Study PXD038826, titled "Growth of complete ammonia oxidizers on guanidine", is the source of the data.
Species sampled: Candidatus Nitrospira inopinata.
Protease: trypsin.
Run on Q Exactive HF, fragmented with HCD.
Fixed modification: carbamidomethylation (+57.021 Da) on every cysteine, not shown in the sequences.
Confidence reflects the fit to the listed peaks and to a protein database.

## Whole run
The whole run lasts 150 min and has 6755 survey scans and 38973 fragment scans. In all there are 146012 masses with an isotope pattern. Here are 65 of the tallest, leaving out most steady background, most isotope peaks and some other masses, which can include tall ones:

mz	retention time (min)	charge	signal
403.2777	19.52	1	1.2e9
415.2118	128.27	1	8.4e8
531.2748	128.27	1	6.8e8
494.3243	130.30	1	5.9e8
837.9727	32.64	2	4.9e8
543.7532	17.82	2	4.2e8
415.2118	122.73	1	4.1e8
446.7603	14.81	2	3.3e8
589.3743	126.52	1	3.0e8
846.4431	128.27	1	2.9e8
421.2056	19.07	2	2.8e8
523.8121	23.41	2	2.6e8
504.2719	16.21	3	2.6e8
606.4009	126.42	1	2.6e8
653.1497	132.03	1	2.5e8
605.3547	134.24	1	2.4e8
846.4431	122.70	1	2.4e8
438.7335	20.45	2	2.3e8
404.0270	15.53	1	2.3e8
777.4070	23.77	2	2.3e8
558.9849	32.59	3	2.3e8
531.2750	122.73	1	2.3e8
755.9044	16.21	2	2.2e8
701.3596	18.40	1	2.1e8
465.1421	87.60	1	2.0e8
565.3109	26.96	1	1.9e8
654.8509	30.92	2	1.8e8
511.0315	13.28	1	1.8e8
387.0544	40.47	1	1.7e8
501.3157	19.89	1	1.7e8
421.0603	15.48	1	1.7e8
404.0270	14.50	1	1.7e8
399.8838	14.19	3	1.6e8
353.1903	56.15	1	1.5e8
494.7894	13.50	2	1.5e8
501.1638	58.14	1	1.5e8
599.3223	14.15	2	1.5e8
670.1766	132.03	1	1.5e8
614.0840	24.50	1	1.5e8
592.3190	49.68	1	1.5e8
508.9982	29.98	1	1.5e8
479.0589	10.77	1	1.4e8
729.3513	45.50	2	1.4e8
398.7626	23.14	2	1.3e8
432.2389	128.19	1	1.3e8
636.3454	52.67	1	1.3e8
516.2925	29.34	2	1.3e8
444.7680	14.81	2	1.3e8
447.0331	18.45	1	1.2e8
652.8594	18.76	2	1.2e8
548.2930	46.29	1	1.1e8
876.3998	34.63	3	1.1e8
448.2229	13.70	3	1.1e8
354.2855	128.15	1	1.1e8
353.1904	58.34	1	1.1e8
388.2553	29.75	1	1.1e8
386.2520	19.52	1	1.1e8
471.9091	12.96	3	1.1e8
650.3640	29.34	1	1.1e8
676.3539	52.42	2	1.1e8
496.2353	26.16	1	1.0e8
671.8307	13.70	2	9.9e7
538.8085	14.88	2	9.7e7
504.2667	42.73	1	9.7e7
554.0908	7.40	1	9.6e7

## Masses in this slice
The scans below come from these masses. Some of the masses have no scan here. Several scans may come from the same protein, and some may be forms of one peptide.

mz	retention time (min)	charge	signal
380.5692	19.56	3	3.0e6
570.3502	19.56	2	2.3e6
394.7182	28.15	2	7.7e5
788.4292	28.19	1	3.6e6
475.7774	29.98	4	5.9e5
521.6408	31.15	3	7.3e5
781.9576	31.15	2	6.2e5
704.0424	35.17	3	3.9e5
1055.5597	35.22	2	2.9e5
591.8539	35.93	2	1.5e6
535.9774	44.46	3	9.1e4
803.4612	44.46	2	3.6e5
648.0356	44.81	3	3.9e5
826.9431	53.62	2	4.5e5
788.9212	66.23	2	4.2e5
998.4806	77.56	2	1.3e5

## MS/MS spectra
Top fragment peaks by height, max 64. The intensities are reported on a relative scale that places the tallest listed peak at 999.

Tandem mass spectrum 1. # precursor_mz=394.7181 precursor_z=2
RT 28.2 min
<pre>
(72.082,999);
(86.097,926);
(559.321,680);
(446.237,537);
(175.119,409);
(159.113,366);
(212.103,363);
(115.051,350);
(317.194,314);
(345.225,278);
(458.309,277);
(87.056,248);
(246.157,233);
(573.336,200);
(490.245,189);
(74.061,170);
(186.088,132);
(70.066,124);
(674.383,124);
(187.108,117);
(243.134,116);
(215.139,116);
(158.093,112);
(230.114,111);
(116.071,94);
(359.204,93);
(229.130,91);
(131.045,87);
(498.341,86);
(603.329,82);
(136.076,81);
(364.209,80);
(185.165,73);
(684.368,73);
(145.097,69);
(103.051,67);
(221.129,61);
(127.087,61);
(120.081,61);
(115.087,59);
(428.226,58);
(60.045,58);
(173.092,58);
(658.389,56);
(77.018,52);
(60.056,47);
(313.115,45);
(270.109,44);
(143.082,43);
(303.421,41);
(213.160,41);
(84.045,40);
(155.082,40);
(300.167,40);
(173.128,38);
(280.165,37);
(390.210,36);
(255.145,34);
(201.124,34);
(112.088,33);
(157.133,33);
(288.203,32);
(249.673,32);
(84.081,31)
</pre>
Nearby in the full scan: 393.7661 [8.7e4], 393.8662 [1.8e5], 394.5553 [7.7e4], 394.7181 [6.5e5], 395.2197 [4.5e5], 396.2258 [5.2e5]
Peak labels: y1 = 175.119, y2 = 246.157, y3 = 345.225, y4 = 458.309, y5 = 573.336, y6 = 674.383, b1 = 115.051, y1-17 = 158.093, y2-17 = 229.130, b3-18 = 313.115, a1 = 87.056, internal LV-28 = 185.165, internal LV = 213.160, immonium V = 72.082, immonium T = 74.061, immonium L/I = 86.097, immonium R-17 = 112.088
Candidates: {"[Carbamyl]-ATDLVAR": "90%"}

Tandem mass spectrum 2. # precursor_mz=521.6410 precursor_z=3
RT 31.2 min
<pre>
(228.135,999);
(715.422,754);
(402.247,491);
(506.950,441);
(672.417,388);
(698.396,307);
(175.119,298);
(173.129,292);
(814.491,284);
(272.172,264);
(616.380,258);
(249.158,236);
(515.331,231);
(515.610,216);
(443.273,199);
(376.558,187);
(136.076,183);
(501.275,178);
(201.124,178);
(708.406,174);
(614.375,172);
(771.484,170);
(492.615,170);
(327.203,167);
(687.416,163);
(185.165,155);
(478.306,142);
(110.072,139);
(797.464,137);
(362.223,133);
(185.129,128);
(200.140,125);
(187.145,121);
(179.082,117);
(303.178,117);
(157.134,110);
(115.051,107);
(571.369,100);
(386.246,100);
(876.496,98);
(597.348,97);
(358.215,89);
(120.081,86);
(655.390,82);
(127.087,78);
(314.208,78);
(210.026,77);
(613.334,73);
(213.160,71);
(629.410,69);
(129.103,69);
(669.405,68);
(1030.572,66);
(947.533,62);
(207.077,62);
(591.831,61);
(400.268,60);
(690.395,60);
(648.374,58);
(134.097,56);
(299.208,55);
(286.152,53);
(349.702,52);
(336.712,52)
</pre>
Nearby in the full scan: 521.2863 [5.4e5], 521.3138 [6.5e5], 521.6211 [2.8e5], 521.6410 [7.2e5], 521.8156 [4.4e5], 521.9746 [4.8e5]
Peak labels: y1 = 175.119, y2 = 303.178, y3 = 402.247, y4 = 515.331, y5 = 616.380, y6 = 687.416, b2 = 201.124, b3 = 314.208, b7 = 708.406, b9 = 876.496, b10 = 947.533, y2-17 = 286.152, y6-18 = 669.405, b7-18 = 690.395, b11-18 = 1030.572, a2 = 173.129, immonium H = 110.072
Candidates: {"SLLLHGSPAATIVQR": "99%"}

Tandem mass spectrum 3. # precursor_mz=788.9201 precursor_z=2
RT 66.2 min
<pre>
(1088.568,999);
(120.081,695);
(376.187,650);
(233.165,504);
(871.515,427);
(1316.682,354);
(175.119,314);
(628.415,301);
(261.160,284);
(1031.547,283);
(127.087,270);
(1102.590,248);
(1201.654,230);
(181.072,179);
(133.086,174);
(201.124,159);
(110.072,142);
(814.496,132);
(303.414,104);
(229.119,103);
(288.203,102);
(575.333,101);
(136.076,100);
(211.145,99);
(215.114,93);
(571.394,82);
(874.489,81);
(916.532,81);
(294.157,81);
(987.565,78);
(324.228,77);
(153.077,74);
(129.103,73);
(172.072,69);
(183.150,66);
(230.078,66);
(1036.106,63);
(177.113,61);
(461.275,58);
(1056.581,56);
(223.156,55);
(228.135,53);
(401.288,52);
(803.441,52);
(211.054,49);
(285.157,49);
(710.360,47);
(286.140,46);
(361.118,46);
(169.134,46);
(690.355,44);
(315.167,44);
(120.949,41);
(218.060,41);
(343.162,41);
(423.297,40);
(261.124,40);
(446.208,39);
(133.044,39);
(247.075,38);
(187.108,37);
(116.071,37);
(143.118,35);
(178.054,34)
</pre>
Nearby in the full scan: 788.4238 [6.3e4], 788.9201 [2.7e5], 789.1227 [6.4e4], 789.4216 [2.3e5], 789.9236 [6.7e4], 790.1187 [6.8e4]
Peak labels: y1 = 175.119, y2 = 288.203, y3 = 401.288, y5 = 571.394, y6 = 628.415, y7 = 814.496, y8 = 871.515, y9 = 1031.547, y10 = 1088.568, y11 = 1201.654, y12 = 1316.682, b2 = 261.160, b3 = 376.187, a2 = 233.165, internal LD-28 = 201.124, internal GC = 218.060, internal GGL = 228.135, internal LD = 229.119, internal DIG = 286.140, immonium F = 120.081, immonium C(cam) = 133.044
Candidates: {"FLDIGCGWGGLIIR": "99%"}

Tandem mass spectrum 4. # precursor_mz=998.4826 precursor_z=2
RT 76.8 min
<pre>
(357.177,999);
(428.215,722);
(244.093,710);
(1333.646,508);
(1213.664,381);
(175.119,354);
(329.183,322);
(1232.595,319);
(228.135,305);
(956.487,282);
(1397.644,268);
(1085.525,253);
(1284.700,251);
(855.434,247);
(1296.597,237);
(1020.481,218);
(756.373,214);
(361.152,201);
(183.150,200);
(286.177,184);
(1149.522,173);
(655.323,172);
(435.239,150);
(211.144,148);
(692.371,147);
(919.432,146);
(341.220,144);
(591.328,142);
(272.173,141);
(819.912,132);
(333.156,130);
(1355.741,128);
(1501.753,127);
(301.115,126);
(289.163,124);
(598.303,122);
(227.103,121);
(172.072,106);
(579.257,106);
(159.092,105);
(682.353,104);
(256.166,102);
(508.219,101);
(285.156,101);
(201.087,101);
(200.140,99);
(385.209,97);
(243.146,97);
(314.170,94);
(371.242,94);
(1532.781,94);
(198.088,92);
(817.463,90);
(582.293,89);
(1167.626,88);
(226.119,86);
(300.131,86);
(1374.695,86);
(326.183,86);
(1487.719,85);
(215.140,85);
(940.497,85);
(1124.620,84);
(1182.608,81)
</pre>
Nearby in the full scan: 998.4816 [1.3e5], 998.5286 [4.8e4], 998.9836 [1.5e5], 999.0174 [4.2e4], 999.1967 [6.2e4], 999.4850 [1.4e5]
Peak labels: -
Candidates: unassigned

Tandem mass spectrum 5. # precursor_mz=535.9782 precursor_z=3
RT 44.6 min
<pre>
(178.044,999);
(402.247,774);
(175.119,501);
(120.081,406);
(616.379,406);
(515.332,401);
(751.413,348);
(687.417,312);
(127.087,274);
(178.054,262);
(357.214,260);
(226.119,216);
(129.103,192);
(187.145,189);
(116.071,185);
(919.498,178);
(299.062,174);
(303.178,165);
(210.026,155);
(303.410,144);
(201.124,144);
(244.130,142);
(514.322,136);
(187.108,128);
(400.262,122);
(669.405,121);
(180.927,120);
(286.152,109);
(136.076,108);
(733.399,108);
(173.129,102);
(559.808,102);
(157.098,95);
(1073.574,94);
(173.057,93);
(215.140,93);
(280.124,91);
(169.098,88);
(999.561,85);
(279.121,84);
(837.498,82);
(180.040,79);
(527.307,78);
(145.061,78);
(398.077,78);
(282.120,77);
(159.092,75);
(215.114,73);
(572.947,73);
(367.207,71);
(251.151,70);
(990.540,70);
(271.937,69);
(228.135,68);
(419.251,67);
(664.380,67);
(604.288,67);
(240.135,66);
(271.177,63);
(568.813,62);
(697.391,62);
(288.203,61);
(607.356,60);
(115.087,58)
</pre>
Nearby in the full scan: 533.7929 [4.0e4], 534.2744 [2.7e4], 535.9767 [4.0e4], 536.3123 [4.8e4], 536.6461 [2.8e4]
Against scan 2, this peptide measures about 43.01 Da heavier. Shared peaks include scan 2's y1, y2, y3, y4, y5 and y6. Shifted by that mass: scan 2's b2 to 244.130, b3 to 357.214, b7 to 751.413, b9 to 919.498, b10 to 990.540.
Peak labels: y1 = 175.119, y2 = 303.178, y3 = 402.247, y4 = 515.332, y5 = 616.379, y6 = 687.417, y10 = 999.561, y11^2+ = 568.813, b2 = 244.130, b3 = 357.214, b5 = 607.356, b6 = 664.380, b7 = 751.413, b9 = 919.498, b10 = 990.540, y2-17 = 286.152, y6-18 = 669.405, y8-18 = 837.498, y8-18^2+ = 419.251, y11-18^2+ = 559.808, b2-18 = 226.119, b7-18 = 733.399, b7-18^2+ = 367.207, b11-18 = 1073.574, internal GS = 145.061, internal PA = 169.098, internal TI-28 = 187.145, internal TI = 215.140, internal VQ = 228.135, internal PAA = 240.135, internal LH = 251.151, internal HGS = 282.120
Candidates: {"[Carbamyl]-SLLLHGSPAATIVQR": "85%"}

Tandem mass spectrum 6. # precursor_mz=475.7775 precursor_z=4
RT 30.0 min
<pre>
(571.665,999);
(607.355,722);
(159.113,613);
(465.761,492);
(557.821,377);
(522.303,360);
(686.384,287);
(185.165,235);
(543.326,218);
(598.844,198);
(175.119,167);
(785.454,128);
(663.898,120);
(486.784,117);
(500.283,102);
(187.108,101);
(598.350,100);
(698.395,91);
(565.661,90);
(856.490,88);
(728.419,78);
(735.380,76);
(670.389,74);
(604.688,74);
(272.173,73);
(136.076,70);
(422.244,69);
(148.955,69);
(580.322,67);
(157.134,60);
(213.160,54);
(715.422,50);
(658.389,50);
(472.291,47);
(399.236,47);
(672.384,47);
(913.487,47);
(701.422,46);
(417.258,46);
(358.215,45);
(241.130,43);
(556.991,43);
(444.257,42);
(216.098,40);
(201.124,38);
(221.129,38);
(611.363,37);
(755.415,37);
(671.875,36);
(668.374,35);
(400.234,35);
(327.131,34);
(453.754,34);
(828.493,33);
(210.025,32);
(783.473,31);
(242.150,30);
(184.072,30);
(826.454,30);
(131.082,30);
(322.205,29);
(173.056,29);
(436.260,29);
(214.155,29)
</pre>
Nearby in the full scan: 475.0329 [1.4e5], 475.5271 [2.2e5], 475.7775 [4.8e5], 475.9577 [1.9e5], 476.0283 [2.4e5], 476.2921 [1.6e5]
Peak labels: y1 = 175.119, y2 = 272.173, y6 = 715.422, y6^2+ = 358.215, y7^2+ = 422.244, y8^2+ = 465.761, y9^2+ = 522.303, y10^2+ = 557.821, y11^2+ = 607.355, y12^2+ = 671.875, y13^2+ = 728.419, y15^3+ = 571.665, y16^3+ = 604.688, b2 = 187.108, b4 = 444.257, b6 = 686.384, b7 = 785.454, b8 = 856.490, y5-17 = 611.363, y6-17 = 698.395, y7-17 = 826.454, y8-17 = 913.487, y11-18^2+ = 598.350, y11-17^2+ = 598.844, b6-18 = 668.374, a2 = 159.113, a6 = 658.389, a8 = 828.493, internal VT = 201.124, internal SQ = 216.098, internal RLE = 399.236, internal TRLE = 500.283
Candidates: {"SVTRLEVALSQSSLRPR picked at isotope +1": "99%"}

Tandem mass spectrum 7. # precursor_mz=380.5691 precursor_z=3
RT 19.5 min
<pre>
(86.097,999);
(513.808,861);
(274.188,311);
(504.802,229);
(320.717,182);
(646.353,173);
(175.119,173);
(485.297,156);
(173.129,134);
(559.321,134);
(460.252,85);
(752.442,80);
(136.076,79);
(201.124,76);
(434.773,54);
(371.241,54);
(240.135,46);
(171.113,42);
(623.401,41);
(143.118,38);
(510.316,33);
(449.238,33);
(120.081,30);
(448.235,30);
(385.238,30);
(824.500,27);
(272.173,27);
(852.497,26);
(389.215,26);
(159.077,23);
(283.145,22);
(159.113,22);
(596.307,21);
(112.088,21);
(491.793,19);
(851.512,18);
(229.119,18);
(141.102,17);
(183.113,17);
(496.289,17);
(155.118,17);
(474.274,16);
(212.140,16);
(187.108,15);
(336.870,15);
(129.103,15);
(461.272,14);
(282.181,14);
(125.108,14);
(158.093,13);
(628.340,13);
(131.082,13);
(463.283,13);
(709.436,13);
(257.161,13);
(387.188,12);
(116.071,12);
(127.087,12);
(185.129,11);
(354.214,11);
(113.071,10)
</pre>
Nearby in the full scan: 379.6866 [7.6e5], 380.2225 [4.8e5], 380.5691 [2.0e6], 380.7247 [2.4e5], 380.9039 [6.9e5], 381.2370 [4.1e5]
Peak labels: y1 = 175.119, y2 = 274.188, y3 = 371.241, y5^2+ = 320.717, y7^2+ = 434.773, y8^2+ = 485.297, y9^2+ = 513.808, b2 = 171.113, y1-17 = 158.093, y2-17 = 257.161, y3-17 = 354.214, y4-17 = 510.316, y5-17 = 623.401, y7-17 = 851.512, y9-18^2+ = 504.802, a2 = 143.118, internal GT-28 = 131.082, internal GT = 159.077, internal TV-28 = 173.129, internal TV-18 = 183.113, internal TV = 201.124, internal VE = 229.119, internal GTVE = 387.188, internal EIRP = 496.289, immonium L/I = 86.097, immonium R-17 = 112.088
Candidates: {"IGTVEIRPVR": "99%"}

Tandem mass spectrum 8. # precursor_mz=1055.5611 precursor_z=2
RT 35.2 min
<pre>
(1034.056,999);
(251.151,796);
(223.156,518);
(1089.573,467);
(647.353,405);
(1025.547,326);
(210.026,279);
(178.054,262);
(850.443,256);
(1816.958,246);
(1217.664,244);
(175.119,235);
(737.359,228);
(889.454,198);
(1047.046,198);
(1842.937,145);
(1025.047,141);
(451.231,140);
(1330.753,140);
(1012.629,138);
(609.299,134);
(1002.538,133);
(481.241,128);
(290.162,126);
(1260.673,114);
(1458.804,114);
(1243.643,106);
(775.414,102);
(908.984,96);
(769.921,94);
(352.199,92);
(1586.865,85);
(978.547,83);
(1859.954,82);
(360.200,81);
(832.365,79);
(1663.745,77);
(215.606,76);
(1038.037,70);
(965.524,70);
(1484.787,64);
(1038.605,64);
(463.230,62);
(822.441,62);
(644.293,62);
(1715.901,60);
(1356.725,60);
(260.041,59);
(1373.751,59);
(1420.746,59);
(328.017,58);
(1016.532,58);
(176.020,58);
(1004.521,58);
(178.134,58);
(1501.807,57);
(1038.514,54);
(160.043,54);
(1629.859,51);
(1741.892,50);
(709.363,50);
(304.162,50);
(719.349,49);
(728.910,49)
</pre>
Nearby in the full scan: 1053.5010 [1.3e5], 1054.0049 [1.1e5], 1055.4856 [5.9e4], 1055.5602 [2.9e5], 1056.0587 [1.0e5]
Peak labels: y1 = 175.119, y2 = 304.162, y3 = 451.231, y5 = 647.353, y6 = 775.414, y7 = 889.454, y8 = 1002.538, y9 = 1089.573, y10 = 1260.673, y11 = 1373.751, y12 = 1501.807, y13 = 1629.859, y15 = 1859.954, b2 = 251.151, b3 = 352.199, b4 = 481.241, b5 = 609.299, b6 = 737.359, b7 = 850.443, y10-17 = 1243.643, y11-17 = 1356.725, y12-17 = 1484.787, y14-17 = 1741.892, y15-17 = 1842.937, b4-18 = 463.230, b6-18 = 719.349, b8-17 = 1004.521, a2 = 223.156, a6 = 709.363, parent-17^2+ = 1047.046
Candidates: {"HLTEQQIK[Carbamyl]SLNQPVFER": "90%"}

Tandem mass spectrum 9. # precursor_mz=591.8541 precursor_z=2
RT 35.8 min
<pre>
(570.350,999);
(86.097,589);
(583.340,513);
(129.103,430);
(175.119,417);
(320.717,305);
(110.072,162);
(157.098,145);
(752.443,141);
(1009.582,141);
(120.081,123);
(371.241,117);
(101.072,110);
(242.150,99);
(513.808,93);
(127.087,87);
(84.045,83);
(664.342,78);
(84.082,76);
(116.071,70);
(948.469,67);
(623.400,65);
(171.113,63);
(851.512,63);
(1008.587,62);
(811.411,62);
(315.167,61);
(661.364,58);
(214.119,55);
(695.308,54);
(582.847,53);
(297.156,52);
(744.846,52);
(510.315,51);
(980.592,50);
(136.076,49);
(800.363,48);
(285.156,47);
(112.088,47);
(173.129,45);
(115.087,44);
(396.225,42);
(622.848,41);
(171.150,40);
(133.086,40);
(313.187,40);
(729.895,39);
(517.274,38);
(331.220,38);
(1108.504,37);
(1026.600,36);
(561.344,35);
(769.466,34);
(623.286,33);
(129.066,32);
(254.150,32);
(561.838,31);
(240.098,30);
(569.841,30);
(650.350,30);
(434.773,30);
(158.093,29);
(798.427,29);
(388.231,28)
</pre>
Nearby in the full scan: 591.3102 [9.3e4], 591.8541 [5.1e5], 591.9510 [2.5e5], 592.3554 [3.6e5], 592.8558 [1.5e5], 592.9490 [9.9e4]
Compared with scan 7, the neutral mass is about 43.01 Da heavier. Shared peaks include that scan's y1, y3, y5^2+, y7^2+ and y9^2+. Shifted by that mass: scan 7's b2 to 214.119.
Peak labels: y1 = 175.119, y3 = 371.241, y5^2+ = 320.717, y6 = 769.466, y7^2+ = 434.773, y9 = 1026.600, y9^2+ = 513.808, b1 = 157.098, b2 = 214.119, b3 = 315.167, b9 = 1008.587, y1-17 = 158.093, y4-17 = 510.315, y5-17 = 623.400, y6-17 = 752.443, y7-17 = 851.512, y9-17 = 1009.582, b3-18 = 297.156, b4-18 = 396.225, a1 = 129.103, a9 = 980.592, parent-18^2+ = 582.847, parent-17^2+ = 583.340, immonium E-18 = 84.045, immonium L/I = 86.097, immonium R-17 = 112.088
Candidates: {"[Carbamyl]-IGTVEIRPVR": "90%"}

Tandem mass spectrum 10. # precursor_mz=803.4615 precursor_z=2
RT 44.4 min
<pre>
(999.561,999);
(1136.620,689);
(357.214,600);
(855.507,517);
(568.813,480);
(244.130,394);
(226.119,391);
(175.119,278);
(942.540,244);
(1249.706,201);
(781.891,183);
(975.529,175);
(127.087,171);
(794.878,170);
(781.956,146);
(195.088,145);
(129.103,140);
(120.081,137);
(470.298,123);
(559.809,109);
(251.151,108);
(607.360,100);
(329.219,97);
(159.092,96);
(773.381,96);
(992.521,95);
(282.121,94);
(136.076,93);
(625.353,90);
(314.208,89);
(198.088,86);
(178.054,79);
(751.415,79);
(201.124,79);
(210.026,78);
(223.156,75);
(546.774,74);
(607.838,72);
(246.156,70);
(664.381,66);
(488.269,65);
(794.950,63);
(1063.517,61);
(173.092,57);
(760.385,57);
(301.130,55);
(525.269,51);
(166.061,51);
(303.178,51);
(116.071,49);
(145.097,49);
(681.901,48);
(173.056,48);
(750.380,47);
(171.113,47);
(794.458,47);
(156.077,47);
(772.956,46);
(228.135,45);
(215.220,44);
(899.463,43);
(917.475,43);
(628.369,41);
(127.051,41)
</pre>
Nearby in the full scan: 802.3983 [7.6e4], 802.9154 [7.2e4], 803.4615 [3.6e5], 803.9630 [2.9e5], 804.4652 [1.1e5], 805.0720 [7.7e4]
Same neutral mass as scan 5, at another charge and at about the same time. The peaks in common include scan 5's b3, b5, b6, b7, y1, y2, y10 and y11^2+.
Peak labels: y1 = 175.119, y2 = 303.178, y8 = 855.507, y9 = 942.540, y10 = 999.561, y11 = 1136.620, y11^2+ = 568.813, y12 = 1249.706, y12^2+ = 625.353, y13^2+ = 681.901, b2 = 244.130, b3 = 357.214, b4 = 470.298, b5 = 607.360, b6 = 664.381, b7 = 751.415, y11-18^2+ = 559.809, b2-18 = 226.119, a3 = 329.219, parent-18^2+ = 794.458, parent-17^2+ = 794.950, internal AT-28 = 145.097, internal AT = 173.092, internal HG = 195.088, internal LH-28 = 223.156, internal VQ = 228.135, internal LH = 251.151, internal HGS = 282.121, internal TIV = 314.208
Candidates: {"[Carbamyl]-SLLLHGSPAATIVQR": "85%"}

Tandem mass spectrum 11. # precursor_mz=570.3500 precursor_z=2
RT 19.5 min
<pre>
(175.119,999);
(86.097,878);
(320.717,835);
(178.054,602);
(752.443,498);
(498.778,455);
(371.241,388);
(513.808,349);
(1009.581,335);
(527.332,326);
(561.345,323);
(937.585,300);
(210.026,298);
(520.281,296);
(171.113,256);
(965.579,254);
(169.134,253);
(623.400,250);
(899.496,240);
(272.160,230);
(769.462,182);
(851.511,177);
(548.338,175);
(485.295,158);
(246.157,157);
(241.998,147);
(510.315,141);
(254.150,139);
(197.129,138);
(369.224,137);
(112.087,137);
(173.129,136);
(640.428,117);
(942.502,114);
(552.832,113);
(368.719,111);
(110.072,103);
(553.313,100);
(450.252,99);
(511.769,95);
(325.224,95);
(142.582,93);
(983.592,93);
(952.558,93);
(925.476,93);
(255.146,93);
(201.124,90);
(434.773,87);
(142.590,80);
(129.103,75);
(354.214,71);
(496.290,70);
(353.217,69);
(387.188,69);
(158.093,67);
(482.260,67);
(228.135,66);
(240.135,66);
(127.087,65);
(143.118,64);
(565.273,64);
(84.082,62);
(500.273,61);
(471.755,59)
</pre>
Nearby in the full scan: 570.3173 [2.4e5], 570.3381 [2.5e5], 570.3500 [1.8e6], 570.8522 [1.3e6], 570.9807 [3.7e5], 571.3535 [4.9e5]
The same neutral mass as scan 7, at another charge and at about the same time. Shared peaks include scan 7's b2, y1, y3, y5^2+, y7^2+, y8^2+ and y9^2+.
Peak labels: y1 = 175.119, y3 = 371.241, y5 = 640.428, y5^2+ = 320.717, y7^2+ = 434.773, y8^2+ = 485.295, y9^2+ = 513.808, b2 = 171.113, b3 = 272.160, b5 = 500.273, b7 = 769.462, b9 = 965.579, y1-17 = 158.093, y3-17 = 354.214, y4-17 = 510.315, y5-17 = 623.400, y7-17 = 851.511, y8-17 = 952.558, y9-17 = 1009.581, b3-18 = 254.150, b4-18 = 353.217, b5-18 = 482.260, a2 = 143.118, a9 = 937.585, parent-18^2+ = 561.345, internal PV-28 = 169.134, internal TV-28 = 173.129, internal PV = 197.129, internal TV = 201.124, internal GTVE = 387.188, internal EIRP = 496.290, immonium L/I = 86.097, immonium R-17 = 112.087
Candidates: {"IGTVEIRPVR": "99%"}

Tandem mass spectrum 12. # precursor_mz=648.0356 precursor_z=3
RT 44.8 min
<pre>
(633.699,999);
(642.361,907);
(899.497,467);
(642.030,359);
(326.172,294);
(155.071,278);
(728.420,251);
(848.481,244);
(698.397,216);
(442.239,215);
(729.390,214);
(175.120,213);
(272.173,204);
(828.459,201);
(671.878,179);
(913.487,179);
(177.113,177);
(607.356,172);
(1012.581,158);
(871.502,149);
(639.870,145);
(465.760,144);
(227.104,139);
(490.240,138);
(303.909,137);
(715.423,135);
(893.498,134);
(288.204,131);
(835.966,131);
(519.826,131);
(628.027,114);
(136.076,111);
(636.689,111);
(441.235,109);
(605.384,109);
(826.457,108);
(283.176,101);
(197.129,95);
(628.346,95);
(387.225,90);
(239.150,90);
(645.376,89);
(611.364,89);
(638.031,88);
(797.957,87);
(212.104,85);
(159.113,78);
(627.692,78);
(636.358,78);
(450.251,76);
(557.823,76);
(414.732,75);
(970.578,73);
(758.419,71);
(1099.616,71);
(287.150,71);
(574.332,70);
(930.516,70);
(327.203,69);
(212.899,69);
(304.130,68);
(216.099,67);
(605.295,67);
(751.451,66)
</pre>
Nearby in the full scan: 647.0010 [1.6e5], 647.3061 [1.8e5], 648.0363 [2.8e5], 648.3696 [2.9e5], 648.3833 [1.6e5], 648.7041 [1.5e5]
Peak labels: y1 = 175.120, y2 = 272.173, y6 = 715.423, y8 = 930.516, y8^2+ = 465.760, y10^2+ = 557.823, y11^2+ = 607.356, y12^2+ = 671.878, y13^2+ = 728.420, b6 = 729.390, b7 = 828.459, b7^2+ = 414.732, b8 = 899.497, b8^2+ = 450.251, b9 = 1012.581, b10 = 1099.616, b15^2+ = 835.966, y5-17 = 611.364, y6-17 = 698.397, y7-17 = 826.457, y8-17 = 913.487, y14-17^2+ = 797.957, y15-17^2+ = 848.481, b2-18 = 212.104, a8 = 871.502, parent-18^3+ = 642.030, parent-17^3+ = 642.361, internal SQ = 216.099
Candidates: {"[Carbamyl]-SVTRLEVALSQSSLRPR": "80%"}

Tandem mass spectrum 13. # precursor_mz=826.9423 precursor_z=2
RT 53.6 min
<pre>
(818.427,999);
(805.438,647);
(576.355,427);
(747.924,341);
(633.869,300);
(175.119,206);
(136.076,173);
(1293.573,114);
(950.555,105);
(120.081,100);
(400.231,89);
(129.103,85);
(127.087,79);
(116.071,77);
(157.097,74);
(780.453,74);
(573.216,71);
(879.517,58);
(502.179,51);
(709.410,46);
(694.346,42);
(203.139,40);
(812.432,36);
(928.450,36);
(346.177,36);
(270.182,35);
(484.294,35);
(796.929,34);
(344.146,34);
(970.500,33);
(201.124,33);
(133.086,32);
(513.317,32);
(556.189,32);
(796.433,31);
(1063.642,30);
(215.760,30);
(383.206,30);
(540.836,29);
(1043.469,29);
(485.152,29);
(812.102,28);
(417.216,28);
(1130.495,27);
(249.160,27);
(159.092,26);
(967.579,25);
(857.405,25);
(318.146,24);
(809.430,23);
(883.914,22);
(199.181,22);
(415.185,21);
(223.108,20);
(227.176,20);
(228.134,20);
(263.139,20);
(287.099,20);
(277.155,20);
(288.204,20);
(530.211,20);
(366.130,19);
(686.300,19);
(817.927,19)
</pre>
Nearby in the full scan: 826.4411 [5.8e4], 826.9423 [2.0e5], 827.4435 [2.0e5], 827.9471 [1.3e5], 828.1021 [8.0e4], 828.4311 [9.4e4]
Peak labels: y1 = 175.119, y4 = 400.231, y5 = 513.317, y10 = 967.579, y10^2+ = 484.294, y11^2+ = 540.836, y12^2+ = 576.355, y13^2+ = 633.869, y15^2+ = 747.924, b4 = 502.179, b5 = 573.216, b6 = 686.300, y4-17 = 383.206, y7-17 = 709.410, y8-17 = 780.453, y9-17 = 879.517, y10-17 = 950.555, y11-17 = 1063.642, parent-17^2+ = 818.427, internal VAG = 228.134, internal LDD = 344.146, internal LDDA = 415.185
Candidates: {"[Carbamyl]-DLDDAIAVAGRIPGAR": "85%"}

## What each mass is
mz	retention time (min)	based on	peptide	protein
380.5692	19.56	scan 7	IGTVEIRPVR	YCII-related domain-containing protein (A0A0S4KTL1)
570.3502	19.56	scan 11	IGTVEIRPVR	YCII-related domain-containing protein (A0A0S4KTL1)
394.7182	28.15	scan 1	[Carbamyl]-ATDLVAR	Putative Universal stress protein (A0A0S4KQD8)
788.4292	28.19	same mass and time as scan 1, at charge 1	[Carbamyl]-ATDLVAR	Putative Universal stress protein (A0A0S4KQD8)
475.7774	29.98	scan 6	SVTRLEVALSQSSLRPR picked at isotope +1	Putative Universal stress protein (A0A0S4KQD8)
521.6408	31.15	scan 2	SLLLHGSPAATIVQR	Putative Universal stress protein (A0A0S4KQD8)
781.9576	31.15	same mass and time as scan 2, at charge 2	SLLLHGSPAATIVQR	Putative Universal stress protein (A0A0S4KQD8)
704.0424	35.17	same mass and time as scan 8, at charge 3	HLTEQQIK[Carbamyl]SLNQPVFER	Putative Universal stress protein (A0A0S4KQD8)
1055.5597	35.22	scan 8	HLTEQQIK[Carbamyl]SLNQPVFER	Putative Universal stress protein (A0A0S4KQD8)
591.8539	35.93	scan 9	[Carbamyl]-IGTVEIRPVR	YCII-related domain-containing protein (A0A0S4KTL1)
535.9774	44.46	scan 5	[Carbamyl]-SLLLHGSPAATIVQR	Putative Universal stress protein (A0A0S4KQD8)
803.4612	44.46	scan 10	[Carbamyl]-SLLLHGSPAATIVQR	Putative Universal stress protein (A0A0S4KQD8)
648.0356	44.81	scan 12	[Carbamyl]-SVTRLEVALSQSSLRPR (uncertain)	Putative Universal stress protein (A0A0S4KQD8), if the peptide is right
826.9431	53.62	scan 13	[Carbamyl]-DLDDAIAVAGRIPGAR	YCII-related domain-containing protein (A0A0S4KTL1)
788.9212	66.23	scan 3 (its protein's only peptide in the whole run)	FLDIGCGWGGLIIR	Putative fatty acid methyltransferase (A0A0S4KVF1) (rests on one peptide)
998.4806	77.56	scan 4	no label	-

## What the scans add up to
- Scans 1, 2, 5, 6, 8 and 10: 4 peptides of Putative Universal stress protein (NITINOP_0569, A0A0S4KQD8, Candidatus Nitrospira). These scans cover residues 71-87, 92-106 and 203-226 of its 301 residues. Scan 12 may belong here too.
- Scans 7, 9, 11 and 13: 2 peptides of YCII-related domain-containing protein (NITINOP_1531, A0A0S4KTL1, Candidatus Nitrospira). These scans cover residues 88-113 of its 121 residues.